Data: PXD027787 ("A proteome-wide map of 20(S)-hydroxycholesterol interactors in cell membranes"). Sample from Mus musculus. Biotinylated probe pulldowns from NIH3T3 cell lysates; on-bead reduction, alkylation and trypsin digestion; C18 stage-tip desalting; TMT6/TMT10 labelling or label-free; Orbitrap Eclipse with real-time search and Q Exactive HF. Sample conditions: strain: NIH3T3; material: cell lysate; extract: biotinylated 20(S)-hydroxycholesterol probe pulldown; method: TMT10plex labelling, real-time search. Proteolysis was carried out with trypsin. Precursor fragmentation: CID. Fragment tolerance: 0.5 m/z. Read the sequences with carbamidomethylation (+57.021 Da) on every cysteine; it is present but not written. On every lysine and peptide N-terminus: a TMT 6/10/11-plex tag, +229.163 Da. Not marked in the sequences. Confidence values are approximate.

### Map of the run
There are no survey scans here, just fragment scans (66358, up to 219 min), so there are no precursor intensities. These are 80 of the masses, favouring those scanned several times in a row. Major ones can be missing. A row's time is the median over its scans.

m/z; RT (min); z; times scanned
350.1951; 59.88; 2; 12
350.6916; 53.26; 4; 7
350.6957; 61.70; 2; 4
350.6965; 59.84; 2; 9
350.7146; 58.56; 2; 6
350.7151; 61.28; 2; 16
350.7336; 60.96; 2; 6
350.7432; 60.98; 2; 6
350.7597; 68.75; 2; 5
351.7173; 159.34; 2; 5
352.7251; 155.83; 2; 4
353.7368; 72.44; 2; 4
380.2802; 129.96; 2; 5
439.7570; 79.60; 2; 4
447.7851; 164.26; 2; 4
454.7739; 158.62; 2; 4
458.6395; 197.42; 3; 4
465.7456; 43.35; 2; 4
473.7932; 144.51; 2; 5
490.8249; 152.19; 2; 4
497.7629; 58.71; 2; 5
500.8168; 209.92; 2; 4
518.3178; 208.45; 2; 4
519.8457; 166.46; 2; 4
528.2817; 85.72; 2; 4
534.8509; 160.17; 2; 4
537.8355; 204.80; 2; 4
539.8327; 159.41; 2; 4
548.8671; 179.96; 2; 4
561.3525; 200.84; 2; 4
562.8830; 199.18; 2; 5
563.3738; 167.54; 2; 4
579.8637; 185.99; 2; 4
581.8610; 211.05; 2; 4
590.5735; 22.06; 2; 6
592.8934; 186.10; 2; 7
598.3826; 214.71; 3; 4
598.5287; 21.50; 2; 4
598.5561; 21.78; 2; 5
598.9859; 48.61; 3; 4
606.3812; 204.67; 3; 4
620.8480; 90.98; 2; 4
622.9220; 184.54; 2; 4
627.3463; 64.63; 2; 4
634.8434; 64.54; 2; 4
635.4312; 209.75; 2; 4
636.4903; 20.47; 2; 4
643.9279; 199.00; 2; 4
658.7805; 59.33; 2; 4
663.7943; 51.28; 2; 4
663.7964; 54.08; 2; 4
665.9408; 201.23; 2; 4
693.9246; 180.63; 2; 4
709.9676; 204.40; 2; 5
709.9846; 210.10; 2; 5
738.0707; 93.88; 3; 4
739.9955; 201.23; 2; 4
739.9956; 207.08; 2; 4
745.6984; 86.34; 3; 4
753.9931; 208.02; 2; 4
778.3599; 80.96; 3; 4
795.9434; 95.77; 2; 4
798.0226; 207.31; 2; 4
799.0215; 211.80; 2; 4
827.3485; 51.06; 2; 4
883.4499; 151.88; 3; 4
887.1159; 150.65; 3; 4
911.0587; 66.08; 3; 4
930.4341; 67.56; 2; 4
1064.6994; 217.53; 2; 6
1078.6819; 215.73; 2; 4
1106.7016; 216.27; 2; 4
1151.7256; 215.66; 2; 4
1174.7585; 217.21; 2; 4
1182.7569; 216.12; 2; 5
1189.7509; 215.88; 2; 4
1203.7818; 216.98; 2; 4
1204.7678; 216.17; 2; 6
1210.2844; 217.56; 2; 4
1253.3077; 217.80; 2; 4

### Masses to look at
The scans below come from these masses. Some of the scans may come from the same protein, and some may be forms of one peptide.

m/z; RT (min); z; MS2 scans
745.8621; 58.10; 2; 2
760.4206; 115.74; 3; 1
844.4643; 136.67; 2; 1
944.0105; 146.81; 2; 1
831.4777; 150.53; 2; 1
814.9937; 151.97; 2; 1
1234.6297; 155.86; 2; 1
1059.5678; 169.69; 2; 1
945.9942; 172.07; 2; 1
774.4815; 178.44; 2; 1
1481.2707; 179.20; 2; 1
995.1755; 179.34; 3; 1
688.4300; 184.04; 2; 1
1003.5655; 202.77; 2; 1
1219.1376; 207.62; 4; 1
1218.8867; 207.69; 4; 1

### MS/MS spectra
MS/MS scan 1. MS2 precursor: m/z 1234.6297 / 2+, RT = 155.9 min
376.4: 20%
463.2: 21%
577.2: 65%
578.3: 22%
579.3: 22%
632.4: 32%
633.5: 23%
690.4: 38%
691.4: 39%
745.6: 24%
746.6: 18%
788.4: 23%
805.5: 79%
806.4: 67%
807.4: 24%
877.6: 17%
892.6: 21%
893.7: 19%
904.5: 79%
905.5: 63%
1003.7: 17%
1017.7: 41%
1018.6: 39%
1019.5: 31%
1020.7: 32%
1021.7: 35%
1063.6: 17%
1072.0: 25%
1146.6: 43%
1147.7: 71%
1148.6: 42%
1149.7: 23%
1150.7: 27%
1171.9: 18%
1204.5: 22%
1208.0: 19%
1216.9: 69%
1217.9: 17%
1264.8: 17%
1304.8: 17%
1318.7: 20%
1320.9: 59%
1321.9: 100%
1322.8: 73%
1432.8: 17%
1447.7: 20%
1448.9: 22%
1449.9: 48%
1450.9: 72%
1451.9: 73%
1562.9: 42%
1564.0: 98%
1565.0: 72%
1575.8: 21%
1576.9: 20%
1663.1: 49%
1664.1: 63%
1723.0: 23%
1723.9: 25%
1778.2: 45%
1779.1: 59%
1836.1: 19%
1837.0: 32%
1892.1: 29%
Peak labels: b_5 (805.5), b_10 (1451.9), b_3 (577.2), y_14 (1664.1), y_15 (1779.1), b_11-H2O (1562.9), y_9 (1017.7), b_4 (690.4), b_7 (1020.7), y_16 (1892.1), b_5-NH3 (788.4), y_12 (1448.9), b_3 13C (578.3), b_6 (892.6), a_14 (1836.1), b_7-NH3 (1003.7), b_9 (1304.8)
Interpretation: FSILN(deam)SQHM(ox)FEVLAAMDLR (confidence 60%) or none of these (confidence 40%)
Protein: FAST kinase domain-containing protein 2, mitochondrial (Fastkd2, Q922E6), if the peptide is right

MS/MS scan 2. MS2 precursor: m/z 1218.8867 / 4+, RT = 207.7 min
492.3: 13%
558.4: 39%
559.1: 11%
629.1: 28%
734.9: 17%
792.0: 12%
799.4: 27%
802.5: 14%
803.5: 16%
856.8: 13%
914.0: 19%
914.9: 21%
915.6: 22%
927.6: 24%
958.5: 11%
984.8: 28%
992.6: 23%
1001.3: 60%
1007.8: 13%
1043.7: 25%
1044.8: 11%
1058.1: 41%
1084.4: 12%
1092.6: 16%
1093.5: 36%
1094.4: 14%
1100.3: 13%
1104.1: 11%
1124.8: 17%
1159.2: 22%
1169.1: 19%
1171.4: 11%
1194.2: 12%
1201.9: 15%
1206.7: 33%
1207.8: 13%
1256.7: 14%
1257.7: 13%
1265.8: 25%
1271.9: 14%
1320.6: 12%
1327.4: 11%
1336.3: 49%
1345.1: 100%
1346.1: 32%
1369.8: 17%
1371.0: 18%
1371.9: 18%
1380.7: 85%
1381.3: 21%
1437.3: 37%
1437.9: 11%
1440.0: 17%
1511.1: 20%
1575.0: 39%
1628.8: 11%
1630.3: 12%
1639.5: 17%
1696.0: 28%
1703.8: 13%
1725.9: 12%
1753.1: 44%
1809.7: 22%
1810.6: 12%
Peak labels: y_23++ (1345.1), y_24++ (1380.7), b_15++ or y_26-H2O+++ (1001.3), b_3 (558.4), b_17++ (1093.5), y_31+++ (1206.7), b_7 (1043.7), y_21++ (1265.8), b_6 (915.6), y_15++ (914.0), y_11 (1371.9), b_10 (1369.8), y_12++ (734.9), b_9 (1256.7), b_5 (802.5), b_9 13C (1257.7), y_14++ (856.8), y_13++ (792.0), b_13 (1725.9), b_7 13C (1044.8), y_25+++ (958.5)
Interpretation: TNIPFLQNVLNNQQFLAGTVDTQFIDENPELFQLRPAQNR (confidence 90%)
Protein: Pyruvate carboxylase, mitochondrial (Pc, Q05920)

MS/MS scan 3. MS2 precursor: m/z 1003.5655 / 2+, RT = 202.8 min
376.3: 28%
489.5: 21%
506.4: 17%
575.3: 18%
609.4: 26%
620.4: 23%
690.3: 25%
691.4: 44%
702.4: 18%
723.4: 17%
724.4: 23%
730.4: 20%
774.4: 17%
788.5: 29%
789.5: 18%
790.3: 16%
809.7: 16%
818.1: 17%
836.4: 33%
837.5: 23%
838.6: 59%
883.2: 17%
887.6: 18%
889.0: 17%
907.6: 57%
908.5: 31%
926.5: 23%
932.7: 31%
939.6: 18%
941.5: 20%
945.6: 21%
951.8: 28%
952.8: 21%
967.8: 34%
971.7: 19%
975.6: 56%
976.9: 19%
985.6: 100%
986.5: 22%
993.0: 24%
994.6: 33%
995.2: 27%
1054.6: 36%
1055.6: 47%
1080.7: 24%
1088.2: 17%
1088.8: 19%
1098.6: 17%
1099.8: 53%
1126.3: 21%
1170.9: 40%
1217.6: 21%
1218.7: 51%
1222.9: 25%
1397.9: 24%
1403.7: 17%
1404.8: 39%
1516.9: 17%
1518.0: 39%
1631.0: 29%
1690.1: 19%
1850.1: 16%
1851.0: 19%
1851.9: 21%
Peak labels: b_6 (907.6), b_7 (1054.6), b_5 (836.4), b_6 13C (908.5), y_4 (788.5), y_1 (376.3), y_5 (951.8), b_3 (609.4), y_2 (489.5), y_5 13C (952.8), b_8 (1217.6), y_4 13C (789.5), b_9 (1403.7), y_6 (1098.6), b_10 (1516.9), b_4 (723.4)
Interpretation: SYENLAFYWILK with an M+1 precursor (confidence 95%)
Protein: Retinoid-inducible serine carboxypeptidase (Scpep1, Q920A5)

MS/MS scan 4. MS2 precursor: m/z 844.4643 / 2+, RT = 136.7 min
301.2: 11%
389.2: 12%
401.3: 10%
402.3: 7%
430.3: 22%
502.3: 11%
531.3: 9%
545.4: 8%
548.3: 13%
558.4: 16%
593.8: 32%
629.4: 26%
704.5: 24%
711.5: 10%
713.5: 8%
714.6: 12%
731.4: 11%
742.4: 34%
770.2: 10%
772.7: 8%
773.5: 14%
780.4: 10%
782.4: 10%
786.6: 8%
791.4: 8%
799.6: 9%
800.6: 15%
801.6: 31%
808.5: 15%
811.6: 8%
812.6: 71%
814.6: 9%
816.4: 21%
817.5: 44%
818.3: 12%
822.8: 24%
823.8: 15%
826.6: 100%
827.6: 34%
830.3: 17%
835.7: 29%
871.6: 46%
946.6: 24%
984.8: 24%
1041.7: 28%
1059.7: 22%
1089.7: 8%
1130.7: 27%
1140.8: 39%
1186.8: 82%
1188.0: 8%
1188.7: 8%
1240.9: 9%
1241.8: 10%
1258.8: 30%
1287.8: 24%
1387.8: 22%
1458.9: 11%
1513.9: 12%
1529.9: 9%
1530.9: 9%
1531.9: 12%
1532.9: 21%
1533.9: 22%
Peak labels: b_6 (871.6), y_7 (817.5), b_9 (1140.8), b_5 (742.4), y_11 (1258.8), parent-H2O++ (835.7), b_8 (1041.7), y_10 (1130.7), b_4 (629.4), b_10 (1287.8), y_6 (704.5), y_8 (946.6), b_7 (984.8), y_12 (1387.8), b_2 (430.3), y_9 (1059.7), b_3 (558.4), y_7-NH3 (800.6), y_4 (548.3), y_7 13C (818.3), b_12 (1513.9), b_1 (301.2), y_11-NH3 (1241.8), y_3 (401.3), y_7-H2O (799.6), y_4-NH3 (531.3)
Interpretation: AEQAIEIGVFPER (confidence 99%)
Protein: Phosphatidylinositol 4-kinase type 2-beta (Pi4k2b, Q8CBQ5)

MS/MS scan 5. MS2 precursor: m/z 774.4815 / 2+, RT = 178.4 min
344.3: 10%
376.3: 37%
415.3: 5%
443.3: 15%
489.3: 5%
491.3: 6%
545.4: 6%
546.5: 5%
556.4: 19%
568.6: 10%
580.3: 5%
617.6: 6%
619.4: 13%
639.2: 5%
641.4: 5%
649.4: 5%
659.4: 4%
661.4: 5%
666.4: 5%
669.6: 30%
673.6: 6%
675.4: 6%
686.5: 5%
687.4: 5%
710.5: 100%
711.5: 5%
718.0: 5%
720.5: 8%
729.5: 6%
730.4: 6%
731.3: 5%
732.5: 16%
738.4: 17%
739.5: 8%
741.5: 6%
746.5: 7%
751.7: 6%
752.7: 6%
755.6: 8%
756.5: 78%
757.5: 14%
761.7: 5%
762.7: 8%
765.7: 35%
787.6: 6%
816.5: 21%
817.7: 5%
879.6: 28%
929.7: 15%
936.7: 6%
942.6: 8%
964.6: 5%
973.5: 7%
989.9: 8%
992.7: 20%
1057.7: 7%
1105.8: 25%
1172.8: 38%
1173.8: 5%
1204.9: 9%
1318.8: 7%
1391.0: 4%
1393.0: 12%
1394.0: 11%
Peak labels: b_8 (1172.8), y_1 (376.3), parent-H2O++ (765.7), b_4 (669.6), y_5 (879.6), y_7 (1105.8), b_5 (816.5), y_6 (992.7), b_3 (556.4), y_4 (732.5), b_2 (443.3), b_6 (929.7), y_3 (619.4), b_1 (344.3), y_8 (1204.9), b_7 (1057.7), y_2 (491.3), b_5 13C (817.7), a_2 (415.3), b_8 13C (1173.8)
Interpretation: NVLLFLQDK (confidence 99%)
Protein: V-type proton ATPase subunit S1 (Atp6ap1, Q9R1Q9)

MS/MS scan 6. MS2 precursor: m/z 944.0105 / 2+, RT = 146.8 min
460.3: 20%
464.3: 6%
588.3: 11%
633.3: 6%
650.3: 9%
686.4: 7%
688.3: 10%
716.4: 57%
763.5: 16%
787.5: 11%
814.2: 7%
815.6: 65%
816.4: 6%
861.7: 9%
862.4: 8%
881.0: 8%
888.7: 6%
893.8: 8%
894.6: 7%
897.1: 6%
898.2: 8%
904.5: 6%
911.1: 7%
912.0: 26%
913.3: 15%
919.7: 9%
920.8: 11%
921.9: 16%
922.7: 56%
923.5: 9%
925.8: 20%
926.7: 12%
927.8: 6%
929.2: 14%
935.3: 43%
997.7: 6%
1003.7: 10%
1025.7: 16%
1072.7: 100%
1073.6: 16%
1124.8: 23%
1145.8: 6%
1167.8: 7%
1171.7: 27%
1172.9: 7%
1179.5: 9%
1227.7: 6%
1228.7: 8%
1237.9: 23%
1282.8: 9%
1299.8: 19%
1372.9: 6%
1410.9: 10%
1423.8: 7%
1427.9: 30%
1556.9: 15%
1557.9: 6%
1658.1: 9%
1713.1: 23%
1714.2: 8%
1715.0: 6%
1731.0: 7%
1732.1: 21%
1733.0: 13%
Peak labels: y_9 (1072.7), b_5 (815.6), b_4 (716.4), parent-H2O++ (935.3), y_12 (1427.9), y_10 (1171.7), b_8 (1124.8), b_13 (1713.1), b_9 (1237.9), b_2 (460.3), y_11 (1299.8), y_9 13C (1073.6), b_7 (1025.7), y_6 (763.5), y_13 (1556.9), b_3 (588.3), a_5 (787.5), y_12-NH3 (1410.9), y_11-NH3 (1282.8), y_5 (650.3), b_13 13C (1714.2), y_10 13C (1172.9), b_10 (1423.8), b_5 13C (816.4), y_13 13C (1557.9), y_4 (464.3), y_5-NH3 (633.3), a_7 (997.7)
Interpretation: TEQQVPLVLWSSDR (confidence 99%)
Protein: V-type proton ATPase subunit S1 (Atp6ap1, Q9R1Q9)

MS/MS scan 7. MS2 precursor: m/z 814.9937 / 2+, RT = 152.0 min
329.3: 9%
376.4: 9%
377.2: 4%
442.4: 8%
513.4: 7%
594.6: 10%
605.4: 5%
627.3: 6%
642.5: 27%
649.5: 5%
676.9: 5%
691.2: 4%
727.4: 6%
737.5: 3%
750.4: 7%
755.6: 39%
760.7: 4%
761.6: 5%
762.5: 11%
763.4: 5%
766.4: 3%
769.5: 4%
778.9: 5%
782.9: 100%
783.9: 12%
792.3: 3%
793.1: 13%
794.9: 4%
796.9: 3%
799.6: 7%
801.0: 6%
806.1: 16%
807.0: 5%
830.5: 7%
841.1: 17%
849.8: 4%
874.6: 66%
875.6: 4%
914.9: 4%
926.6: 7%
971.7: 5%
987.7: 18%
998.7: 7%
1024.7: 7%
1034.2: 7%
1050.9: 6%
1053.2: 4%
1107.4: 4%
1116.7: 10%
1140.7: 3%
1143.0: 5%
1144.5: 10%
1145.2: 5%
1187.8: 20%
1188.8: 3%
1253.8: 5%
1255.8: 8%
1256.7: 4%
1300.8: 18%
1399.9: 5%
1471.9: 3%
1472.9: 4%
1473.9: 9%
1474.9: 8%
Peak labels: y_5 (874.6), b_5 (755.6), b_4 (642.5), y_8 (1187.8), y_9 (1300.8), y_6 (987.7), parent-H2O++ (806.1), y_7 (1116.7), y_8++ (594.6), b_1 (329.3), y_1 (376.4), b_2 (442.4), b_3 (513.4), y_3 (649.5), b_9 (1253.8), y_5 13C (875.6), b_5-H2O (737.5), y_8 13C (1188.8), b_8 (1140.7)
Interpretation: VLAELPQCLK (confidence 99%)
Protein: Ras-related protein Rab-34 (Rab34, Q64008)

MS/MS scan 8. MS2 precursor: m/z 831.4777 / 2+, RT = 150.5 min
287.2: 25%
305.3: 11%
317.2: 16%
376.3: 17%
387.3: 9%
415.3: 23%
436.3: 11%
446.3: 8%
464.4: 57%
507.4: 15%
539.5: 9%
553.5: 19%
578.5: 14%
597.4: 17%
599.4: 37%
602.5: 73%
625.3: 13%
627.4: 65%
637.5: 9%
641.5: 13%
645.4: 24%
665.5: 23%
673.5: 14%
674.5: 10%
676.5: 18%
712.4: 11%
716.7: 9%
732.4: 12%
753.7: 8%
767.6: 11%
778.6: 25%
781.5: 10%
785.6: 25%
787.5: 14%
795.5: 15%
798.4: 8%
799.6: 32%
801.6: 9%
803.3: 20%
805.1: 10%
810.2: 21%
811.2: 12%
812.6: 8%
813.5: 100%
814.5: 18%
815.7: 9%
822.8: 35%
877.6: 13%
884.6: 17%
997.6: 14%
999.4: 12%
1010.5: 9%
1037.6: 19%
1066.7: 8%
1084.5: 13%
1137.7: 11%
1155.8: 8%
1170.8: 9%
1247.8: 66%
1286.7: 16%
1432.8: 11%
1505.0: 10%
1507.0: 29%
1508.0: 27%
Peak labels: y_9 (1247.8), parent-H2O++ (822.8), b_5 (785.6), y_5 (778.6), b_1 (287.2), y_4 (665.5), b_2 (415.3), y_7 (1037.6), y_1 (376.3), b_6 (884.6), a_4 (597.4), b_10 (1286.7), y_2 (507.4), b_7 (997.6), y_3 (578.5), y_6 (877.6), b_9-H2O (1137.7), a_2 (387.3), b_8-H2O (1066.7), b_9 (1155.8)
Interpretation: GQPLCVLSAMK (confidence 99%)
Protein: Pyruvate carboxylase, mitochondrial (Pc, Q05920)

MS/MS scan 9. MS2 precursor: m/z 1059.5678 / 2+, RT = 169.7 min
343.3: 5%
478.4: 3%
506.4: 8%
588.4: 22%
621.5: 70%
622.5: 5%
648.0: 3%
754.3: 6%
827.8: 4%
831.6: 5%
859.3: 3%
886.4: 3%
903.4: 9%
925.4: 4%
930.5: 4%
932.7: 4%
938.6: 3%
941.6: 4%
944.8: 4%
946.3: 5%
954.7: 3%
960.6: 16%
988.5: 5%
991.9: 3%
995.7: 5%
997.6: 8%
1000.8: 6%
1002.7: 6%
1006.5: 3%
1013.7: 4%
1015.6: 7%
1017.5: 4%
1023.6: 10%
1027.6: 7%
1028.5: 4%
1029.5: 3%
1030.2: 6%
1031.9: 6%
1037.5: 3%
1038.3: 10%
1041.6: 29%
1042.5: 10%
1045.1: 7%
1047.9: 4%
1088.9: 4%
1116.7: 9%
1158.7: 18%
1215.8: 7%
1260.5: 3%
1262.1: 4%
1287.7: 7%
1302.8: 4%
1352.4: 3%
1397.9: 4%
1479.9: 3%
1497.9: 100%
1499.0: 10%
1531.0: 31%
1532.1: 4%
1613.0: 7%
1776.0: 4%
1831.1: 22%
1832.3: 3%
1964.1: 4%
Peak labels: y_14 (1497.9), b_3 (621.5), b_12 (1531.0), y_5 (588.4), b_15 (1831.1), y_11 (1158.7), b_6 (960.6), y_14 13C (1499.0), y_8 (903.4), b_8 (1116.7), b_2 (506.4), b_9 (1215.8), y_12 (1287.7), y_15 (1613.0), y_9 (1002.7), b_5 (831.6), b_1 (343.3), b_3 13C (622.5), b_7 (1017.5), a_6 (932.7), y_16 (1776.0), b_10 (1302.8), b_11-H2O (1397.9), b_12 13C (1532.1), y_14-H2O (1479.9), a_2 (478.4), y_8-NH3 (886.4)
Interpretation: LYDPLEGVVSIDGQDIR (confidence 99%)
Protein: ATP-dependent translocase ABCB1 (Abcb1b, P06795)

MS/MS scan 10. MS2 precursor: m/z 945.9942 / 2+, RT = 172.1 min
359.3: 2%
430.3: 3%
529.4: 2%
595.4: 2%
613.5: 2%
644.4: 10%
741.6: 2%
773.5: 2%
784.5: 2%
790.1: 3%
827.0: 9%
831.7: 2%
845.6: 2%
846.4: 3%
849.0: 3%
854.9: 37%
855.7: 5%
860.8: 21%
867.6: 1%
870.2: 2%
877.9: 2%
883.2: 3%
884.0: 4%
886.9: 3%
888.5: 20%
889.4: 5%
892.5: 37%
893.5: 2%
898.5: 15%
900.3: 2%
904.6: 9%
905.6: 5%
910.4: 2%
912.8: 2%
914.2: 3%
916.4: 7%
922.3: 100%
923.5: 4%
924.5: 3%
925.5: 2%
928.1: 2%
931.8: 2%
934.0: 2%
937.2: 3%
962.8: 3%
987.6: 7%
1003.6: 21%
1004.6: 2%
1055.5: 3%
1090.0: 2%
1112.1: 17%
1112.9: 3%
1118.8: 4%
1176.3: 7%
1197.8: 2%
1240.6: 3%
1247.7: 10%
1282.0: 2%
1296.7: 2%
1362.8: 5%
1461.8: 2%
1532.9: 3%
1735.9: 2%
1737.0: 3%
Peak labels: y_8 (1003.6), b_6 (888.5), y_10 (1247.7), b_4 (644.4), y_7 (904.6), b_7 (987.6), y_11 (1362.8), y_7 13C (905.6), b_6 13C (889.4), y_9 (1118.8), parent-H2O++ (937.2), b_2 (430.3), y_13 (1532.9), b_9 (1197.8), y_4 (595.4), b_1 (359.3), b_5 (773.5), b_3 (529.4), b_10 (1296.7), y_8 13C (1004.6)
Interpretation: EAVDEDVPLVSFWR (confidence 99%)
Protein: ATP-dependent translocase ABCB1 (Abcb1b, P06795)

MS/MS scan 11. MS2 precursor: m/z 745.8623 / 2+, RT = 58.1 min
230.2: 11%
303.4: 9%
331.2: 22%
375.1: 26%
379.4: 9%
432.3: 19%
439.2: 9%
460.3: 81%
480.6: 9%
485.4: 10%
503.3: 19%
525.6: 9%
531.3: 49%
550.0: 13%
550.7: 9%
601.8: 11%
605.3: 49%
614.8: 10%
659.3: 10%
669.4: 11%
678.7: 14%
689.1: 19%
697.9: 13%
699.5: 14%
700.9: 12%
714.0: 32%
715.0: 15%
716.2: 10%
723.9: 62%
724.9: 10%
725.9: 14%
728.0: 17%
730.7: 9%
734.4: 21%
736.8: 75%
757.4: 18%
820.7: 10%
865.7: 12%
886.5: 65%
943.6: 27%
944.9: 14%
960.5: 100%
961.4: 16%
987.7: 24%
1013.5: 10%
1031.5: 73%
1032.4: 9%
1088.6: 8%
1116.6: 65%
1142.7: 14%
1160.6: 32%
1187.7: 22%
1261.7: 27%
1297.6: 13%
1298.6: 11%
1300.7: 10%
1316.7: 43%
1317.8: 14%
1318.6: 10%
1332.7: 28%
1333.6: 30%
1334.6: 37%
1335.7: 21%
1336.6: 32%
Peak labels: y_8 (960.5), b_2 (460.3), parent-H2O++ (736.8), y_9 (1031.5), b_6 (886.5), b_8 (1116.6), b_3 (531.3), y_5 (605.3), b_10 (1316.7), y_10 (1160.6), y_3 (375.1), b_7 (987.7), b_9 (1187.7), b_1 (331.2), y_6 (734.4), a_2 (432.3), b_5 (757.4), y_8 13C (961.4), b_10 13C (1317.8), y_9-H2O (1013.5), y_5++ or a_1 (303.4), y_9 13C (1032.4), a_8 (1088.6)
Interpretation: TEAPEETEAER (confidence 99%)
Protein: Bcl-2-like protein 1 (Bcl2l1, Q64373)

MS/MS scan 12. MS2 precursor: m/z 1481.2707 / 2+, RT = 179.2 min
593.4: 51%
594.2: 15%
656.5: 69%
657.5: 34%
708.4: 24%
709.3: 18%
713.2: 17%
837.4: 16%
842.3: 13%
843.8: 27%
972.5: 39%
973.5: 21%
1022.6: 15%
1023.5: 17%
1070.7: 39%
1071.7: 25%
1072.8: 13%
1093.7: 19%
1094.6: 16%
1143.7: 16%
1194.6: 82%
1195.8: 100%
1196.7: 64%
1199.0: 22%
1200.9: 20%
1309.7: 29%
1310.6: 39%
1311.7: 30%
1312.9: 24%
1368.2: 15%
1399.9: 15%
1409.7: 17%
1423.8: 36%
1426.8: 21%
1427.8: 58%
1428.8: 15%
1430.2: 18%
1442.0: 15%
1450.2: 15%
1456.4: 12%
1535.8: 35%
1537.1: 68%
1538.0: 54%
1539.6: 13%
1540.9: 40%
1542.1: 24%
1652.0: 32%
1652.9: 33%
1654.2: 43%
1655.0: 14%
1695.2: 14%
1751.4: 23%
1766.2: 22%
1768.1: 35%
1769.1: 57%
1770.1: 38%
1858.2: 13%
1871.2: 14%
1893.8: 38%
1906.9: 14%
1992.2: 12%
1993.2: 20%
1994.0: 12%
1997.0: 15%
Peak labels: y_11 (1194.6), b_4 (656.5), y_5 (593.4), b_8 (1070.7), y_14 (1535.8), b_14 (1768.1), b_4 13C (657.5), y_12 (1309.7), b_8 13C (1071.7), y_6 (708.4), b_11 (1426.8), y_10 (1093.7), b_11-NH3 (1409.7), y_7 (837.4), y_10 13C (1094.6), b_17 (1997.0), y_9 (1022.6), y_5 13C (594.2)
Interpretation: VVLDGEEVQIDILDTAGQEDYAAIR (confidence 99%)
Protein: Ras-related protein Ral-A (Rala, P63321) (or a close relative)

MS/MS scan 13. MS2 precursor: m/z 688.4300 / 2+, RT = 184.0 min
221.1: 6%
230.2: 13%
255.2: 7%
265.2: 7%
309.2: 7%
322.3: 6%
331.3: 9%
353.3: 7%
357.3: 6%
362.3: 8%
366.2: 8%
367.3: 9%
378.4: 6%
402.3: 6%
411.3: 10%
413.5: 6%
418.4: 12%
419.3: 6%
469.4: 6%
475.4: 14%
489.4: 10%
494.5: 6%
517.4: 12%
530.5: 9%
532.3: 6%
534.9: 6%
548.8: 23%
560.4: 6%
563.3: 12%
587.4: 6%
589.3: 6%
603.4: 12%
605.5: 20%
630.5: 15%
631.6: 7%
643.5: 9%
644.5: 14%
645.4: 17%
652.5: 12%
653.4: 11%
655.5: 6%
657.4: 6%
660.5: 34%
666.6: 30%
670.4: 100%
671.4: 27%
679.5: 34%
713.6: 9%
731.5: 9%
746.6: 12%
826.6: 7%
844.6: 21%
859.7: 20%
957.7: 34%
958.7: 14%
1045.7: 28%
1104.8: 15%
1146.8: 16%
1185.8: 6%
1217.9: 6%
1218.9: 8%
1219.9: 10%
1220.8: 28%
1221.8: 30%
Peak labels: parent-H2O++ (679.5), b_7 (957.7), y_9 (1045.7), b_6 (844.6), y_7 (859.7), y_5 (645.4), b_4 (630.5), b_8 (1104.8), y_8 (958.7), b_3 (517.4), y_6 (746.6), b_2 (418.4), a_3 (489.4), b_1 (331.3), b_5 (731.5), b_5-H2O (713.6), b_4 13C (631.6), y_2-NH3 (255.2), b_6-H2O (826.6), y_3-NH3 (402.3), y_4 (532.3)
Interpretation: TSVITLLFPR (confidence 99%)
Protein: Sodium-coupled neutral amino acid transporter 4 (Slc38a4, Q8R1S9)

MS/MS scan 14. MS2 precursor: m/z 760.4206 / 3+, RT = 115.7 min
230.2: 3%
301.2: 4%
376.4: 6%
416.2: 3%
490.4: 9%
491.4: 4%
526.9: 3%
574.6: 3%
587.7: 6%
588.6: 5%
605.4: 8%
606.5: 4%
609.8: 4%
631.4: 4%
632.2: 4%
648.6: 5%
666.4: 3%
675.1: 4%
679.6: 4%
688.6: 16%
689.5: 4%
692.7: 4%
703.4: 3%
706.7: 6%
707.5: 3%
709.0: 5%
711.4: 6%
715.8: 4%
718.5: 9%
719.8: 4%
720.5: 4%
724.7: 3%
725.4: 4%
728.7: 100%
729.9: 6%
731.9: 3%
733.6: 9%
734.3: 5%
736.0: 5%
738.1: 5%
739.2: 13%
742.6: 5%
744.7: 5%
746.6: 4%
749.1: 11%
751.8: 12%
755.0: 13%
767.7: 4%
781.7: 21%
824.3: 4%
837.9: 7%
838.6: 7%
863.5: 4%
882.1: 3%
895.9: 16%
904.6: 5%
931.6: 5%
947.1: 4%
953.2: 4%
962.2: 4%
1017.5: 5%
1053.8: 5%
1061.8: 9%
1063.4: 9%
Peak labels: b_9++ (781.7), b_8++ (688.6), b_11++ (895.9), y_4 (718.5), y_2 (490.4), y_3 (605.4), y_1 (376.4), y_5 (904.6), b_7++ (631.4), y_3 13C (606.5)
Interpretation: KIESEESNWIDNK (confidence 99%)
Protein: Phosphatidylinositol 4-kinase type 2-beta (Pi4k2b, Q8CBQ5)

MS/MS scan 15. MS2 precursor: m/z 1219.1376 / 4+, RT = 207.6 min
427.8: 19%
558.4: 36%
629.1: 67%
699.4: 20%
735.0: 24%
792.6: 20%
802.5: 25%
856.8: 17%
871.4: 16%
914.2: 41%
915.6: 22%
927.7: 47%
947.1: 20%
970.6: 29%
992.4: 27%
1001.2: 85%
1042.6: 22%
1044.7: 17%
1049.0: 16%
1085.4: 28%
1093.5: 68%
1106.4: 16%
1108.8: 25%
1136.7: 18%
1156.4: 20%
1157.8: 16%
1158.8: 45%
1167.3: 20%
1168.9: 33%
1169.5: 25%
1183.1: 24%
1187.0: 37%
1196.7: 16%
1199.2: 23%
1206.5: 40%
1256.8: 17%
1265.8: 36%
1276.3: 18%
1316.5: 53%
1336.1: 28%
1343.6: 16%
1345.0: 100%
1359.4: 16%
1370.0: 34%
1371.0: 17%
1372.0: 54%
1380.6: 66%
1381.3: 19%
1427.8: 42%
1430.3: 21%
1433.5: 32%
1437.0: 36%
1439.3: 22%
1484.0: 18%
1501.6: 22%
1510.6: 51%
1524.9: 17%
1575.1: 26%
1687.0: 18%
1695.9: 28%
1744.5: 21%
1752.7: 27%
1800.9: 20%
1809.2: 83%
Against scan 2, the neutral mass is about 1.00 Da heavier. Shared peaks include scan 2's b_5, b_6, b_9, b_10, y_11, y_12++, y_23++ and y_24++.
Peak labels: y_23++ (1345.0), y_24++ (1380.6), y_11 (1372.0), y_22++ (1316.5), b_3 (558.4), b_10 (1370.0), y_29++ or y_14-NH3 (1695.9), y_27++ (1575.1), b_5 (802.5), y_18++ (1108.8), y_12++ (735.0), b_6 (915.6), y_13++ (792.6), y_7++ (427.8), b_11 (1484.0), y_29-H2O++ (1687.0), b_10 13C (1371.0), b_9 (1256.8), b_8 (1157.8)
Interpretation: TNIPFLQNVLNNQQFLAGTVDTQFIDEN(deam)PELFQLRPAQNR (confidence 55%) or TNIPFLQNVLNNQQFLAGTVDTQFIDENPELFQ(deam)LRPAQNR (confidence 15%) or TNIPFLQNVLNNQQFLAGTVDTQFIDENPELFQLRPAQN(deam)R (confidence 10%) or none of these (confidence 20%)
Same sequence; the site is what is uncertain.
Protein: Pyruvate carboxylase, mitochondrial (Pc, Q05920)

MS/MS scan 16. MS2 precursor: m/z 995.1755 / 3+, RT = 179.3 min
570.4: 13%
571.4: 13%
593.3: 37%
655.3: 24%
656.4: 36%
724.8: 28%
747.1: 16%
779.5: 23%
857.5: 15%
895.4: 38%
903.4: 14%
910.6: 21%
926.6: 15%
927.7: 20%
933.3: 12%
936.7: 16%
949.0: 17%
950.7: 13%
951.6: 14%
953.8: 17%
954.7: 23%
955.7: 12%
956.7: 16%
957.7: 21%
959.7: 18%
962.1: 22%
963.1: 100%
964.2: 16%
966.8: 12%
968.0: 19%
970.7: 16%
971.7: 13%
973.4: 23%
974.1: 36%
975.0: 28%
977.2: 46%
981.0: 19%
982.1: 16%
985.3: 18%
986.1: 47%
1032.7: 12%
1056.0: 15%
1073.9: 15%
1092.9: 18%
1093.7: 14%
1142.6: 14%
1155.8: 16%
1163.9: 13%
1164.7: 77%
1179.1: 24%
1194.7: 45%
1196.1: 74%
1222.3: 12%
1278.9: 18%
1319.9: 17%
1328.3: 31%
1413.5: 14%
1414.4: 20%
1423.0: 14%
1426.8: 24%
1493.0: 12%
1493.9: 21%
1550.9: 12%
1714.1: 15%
Peak labels: nothing assigned
Interpretation: unassigned

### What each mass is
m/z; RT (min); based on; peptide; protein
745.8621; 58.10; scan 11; TEAPEETEAER; Bcl2l1
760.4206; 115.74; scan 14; KIESEESNWIDNK; Pi4k2b
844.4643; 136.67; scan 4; AEQAIEIGVFPER; Pi4k2b
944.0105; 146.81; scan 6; TEQQVPLVLWSSDR; Atp6ap1
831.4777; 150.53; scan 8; GQPLCVLSAMK; Pc
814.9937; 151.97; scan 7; VLAELPQCLK; Rab34
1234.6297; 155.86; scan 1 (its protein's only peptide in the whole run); FSILN(deam)SQHM(ox)FEVLAAMDLR (uncertain); Fastkd2, if the peptide is right (rests on one peptide)
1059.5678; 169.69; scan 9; LYDPLEGVVSIDGQDIR; Abcb1b
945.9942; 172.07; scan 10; EAVDEDVPLVSFWR; Abcb1b
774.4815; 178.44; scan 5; NVLLFLQDK; Atp6ap1
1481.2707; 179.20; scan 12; VVLDGEEVQIDILDTAGQEDYAAIR; Rala (or a close relative)
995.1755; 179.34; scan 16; unlabelled; -
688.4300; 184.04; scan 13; TSVITLLFPR; Slc38a4
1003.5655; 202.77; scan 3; SYENLAFYWILK with an M+1 precursor; Scpep1
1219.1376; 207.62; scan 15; TNIPFLQNVLNNQQFLAGTVDTQFIDEN(deam)PELFQLRPAQNR (site uncertain); Pc
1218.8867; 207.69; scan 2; TNIPFLQNVLNNQQFLAGTVDTQFIDENPELFQLRPAQNR; Pc

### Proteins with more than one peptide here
- Scans 2, 8 and 15: 2 peptides of Pyruvate carboxylase, mitochondrial (Pc, Q05920). These scans cover residues 457-496 and 1134-1144 of its 1178 residues.
- Scans 4 and 14: 2 peptides of Phosphatidylinositol 4-kinase type 2-beta (Pi4k2b, Q8CBQ5). These scans cover residues 101-113 and 310-322 of its 469 residues.
- Scans 5 and 6: 2 peptides of V-type proton ATPase subunit S1 (Atp6ap1, Q9R1Q9). These scans cover residues 35-48 and 82-90 of its 463 residues.
- Scans 9 and 10: 2 peptides of ATP-dependent translocase ABCB1 (Abcb1b, P06795). These scans cover residues 442-458 and 684-697 of its 1276 residues.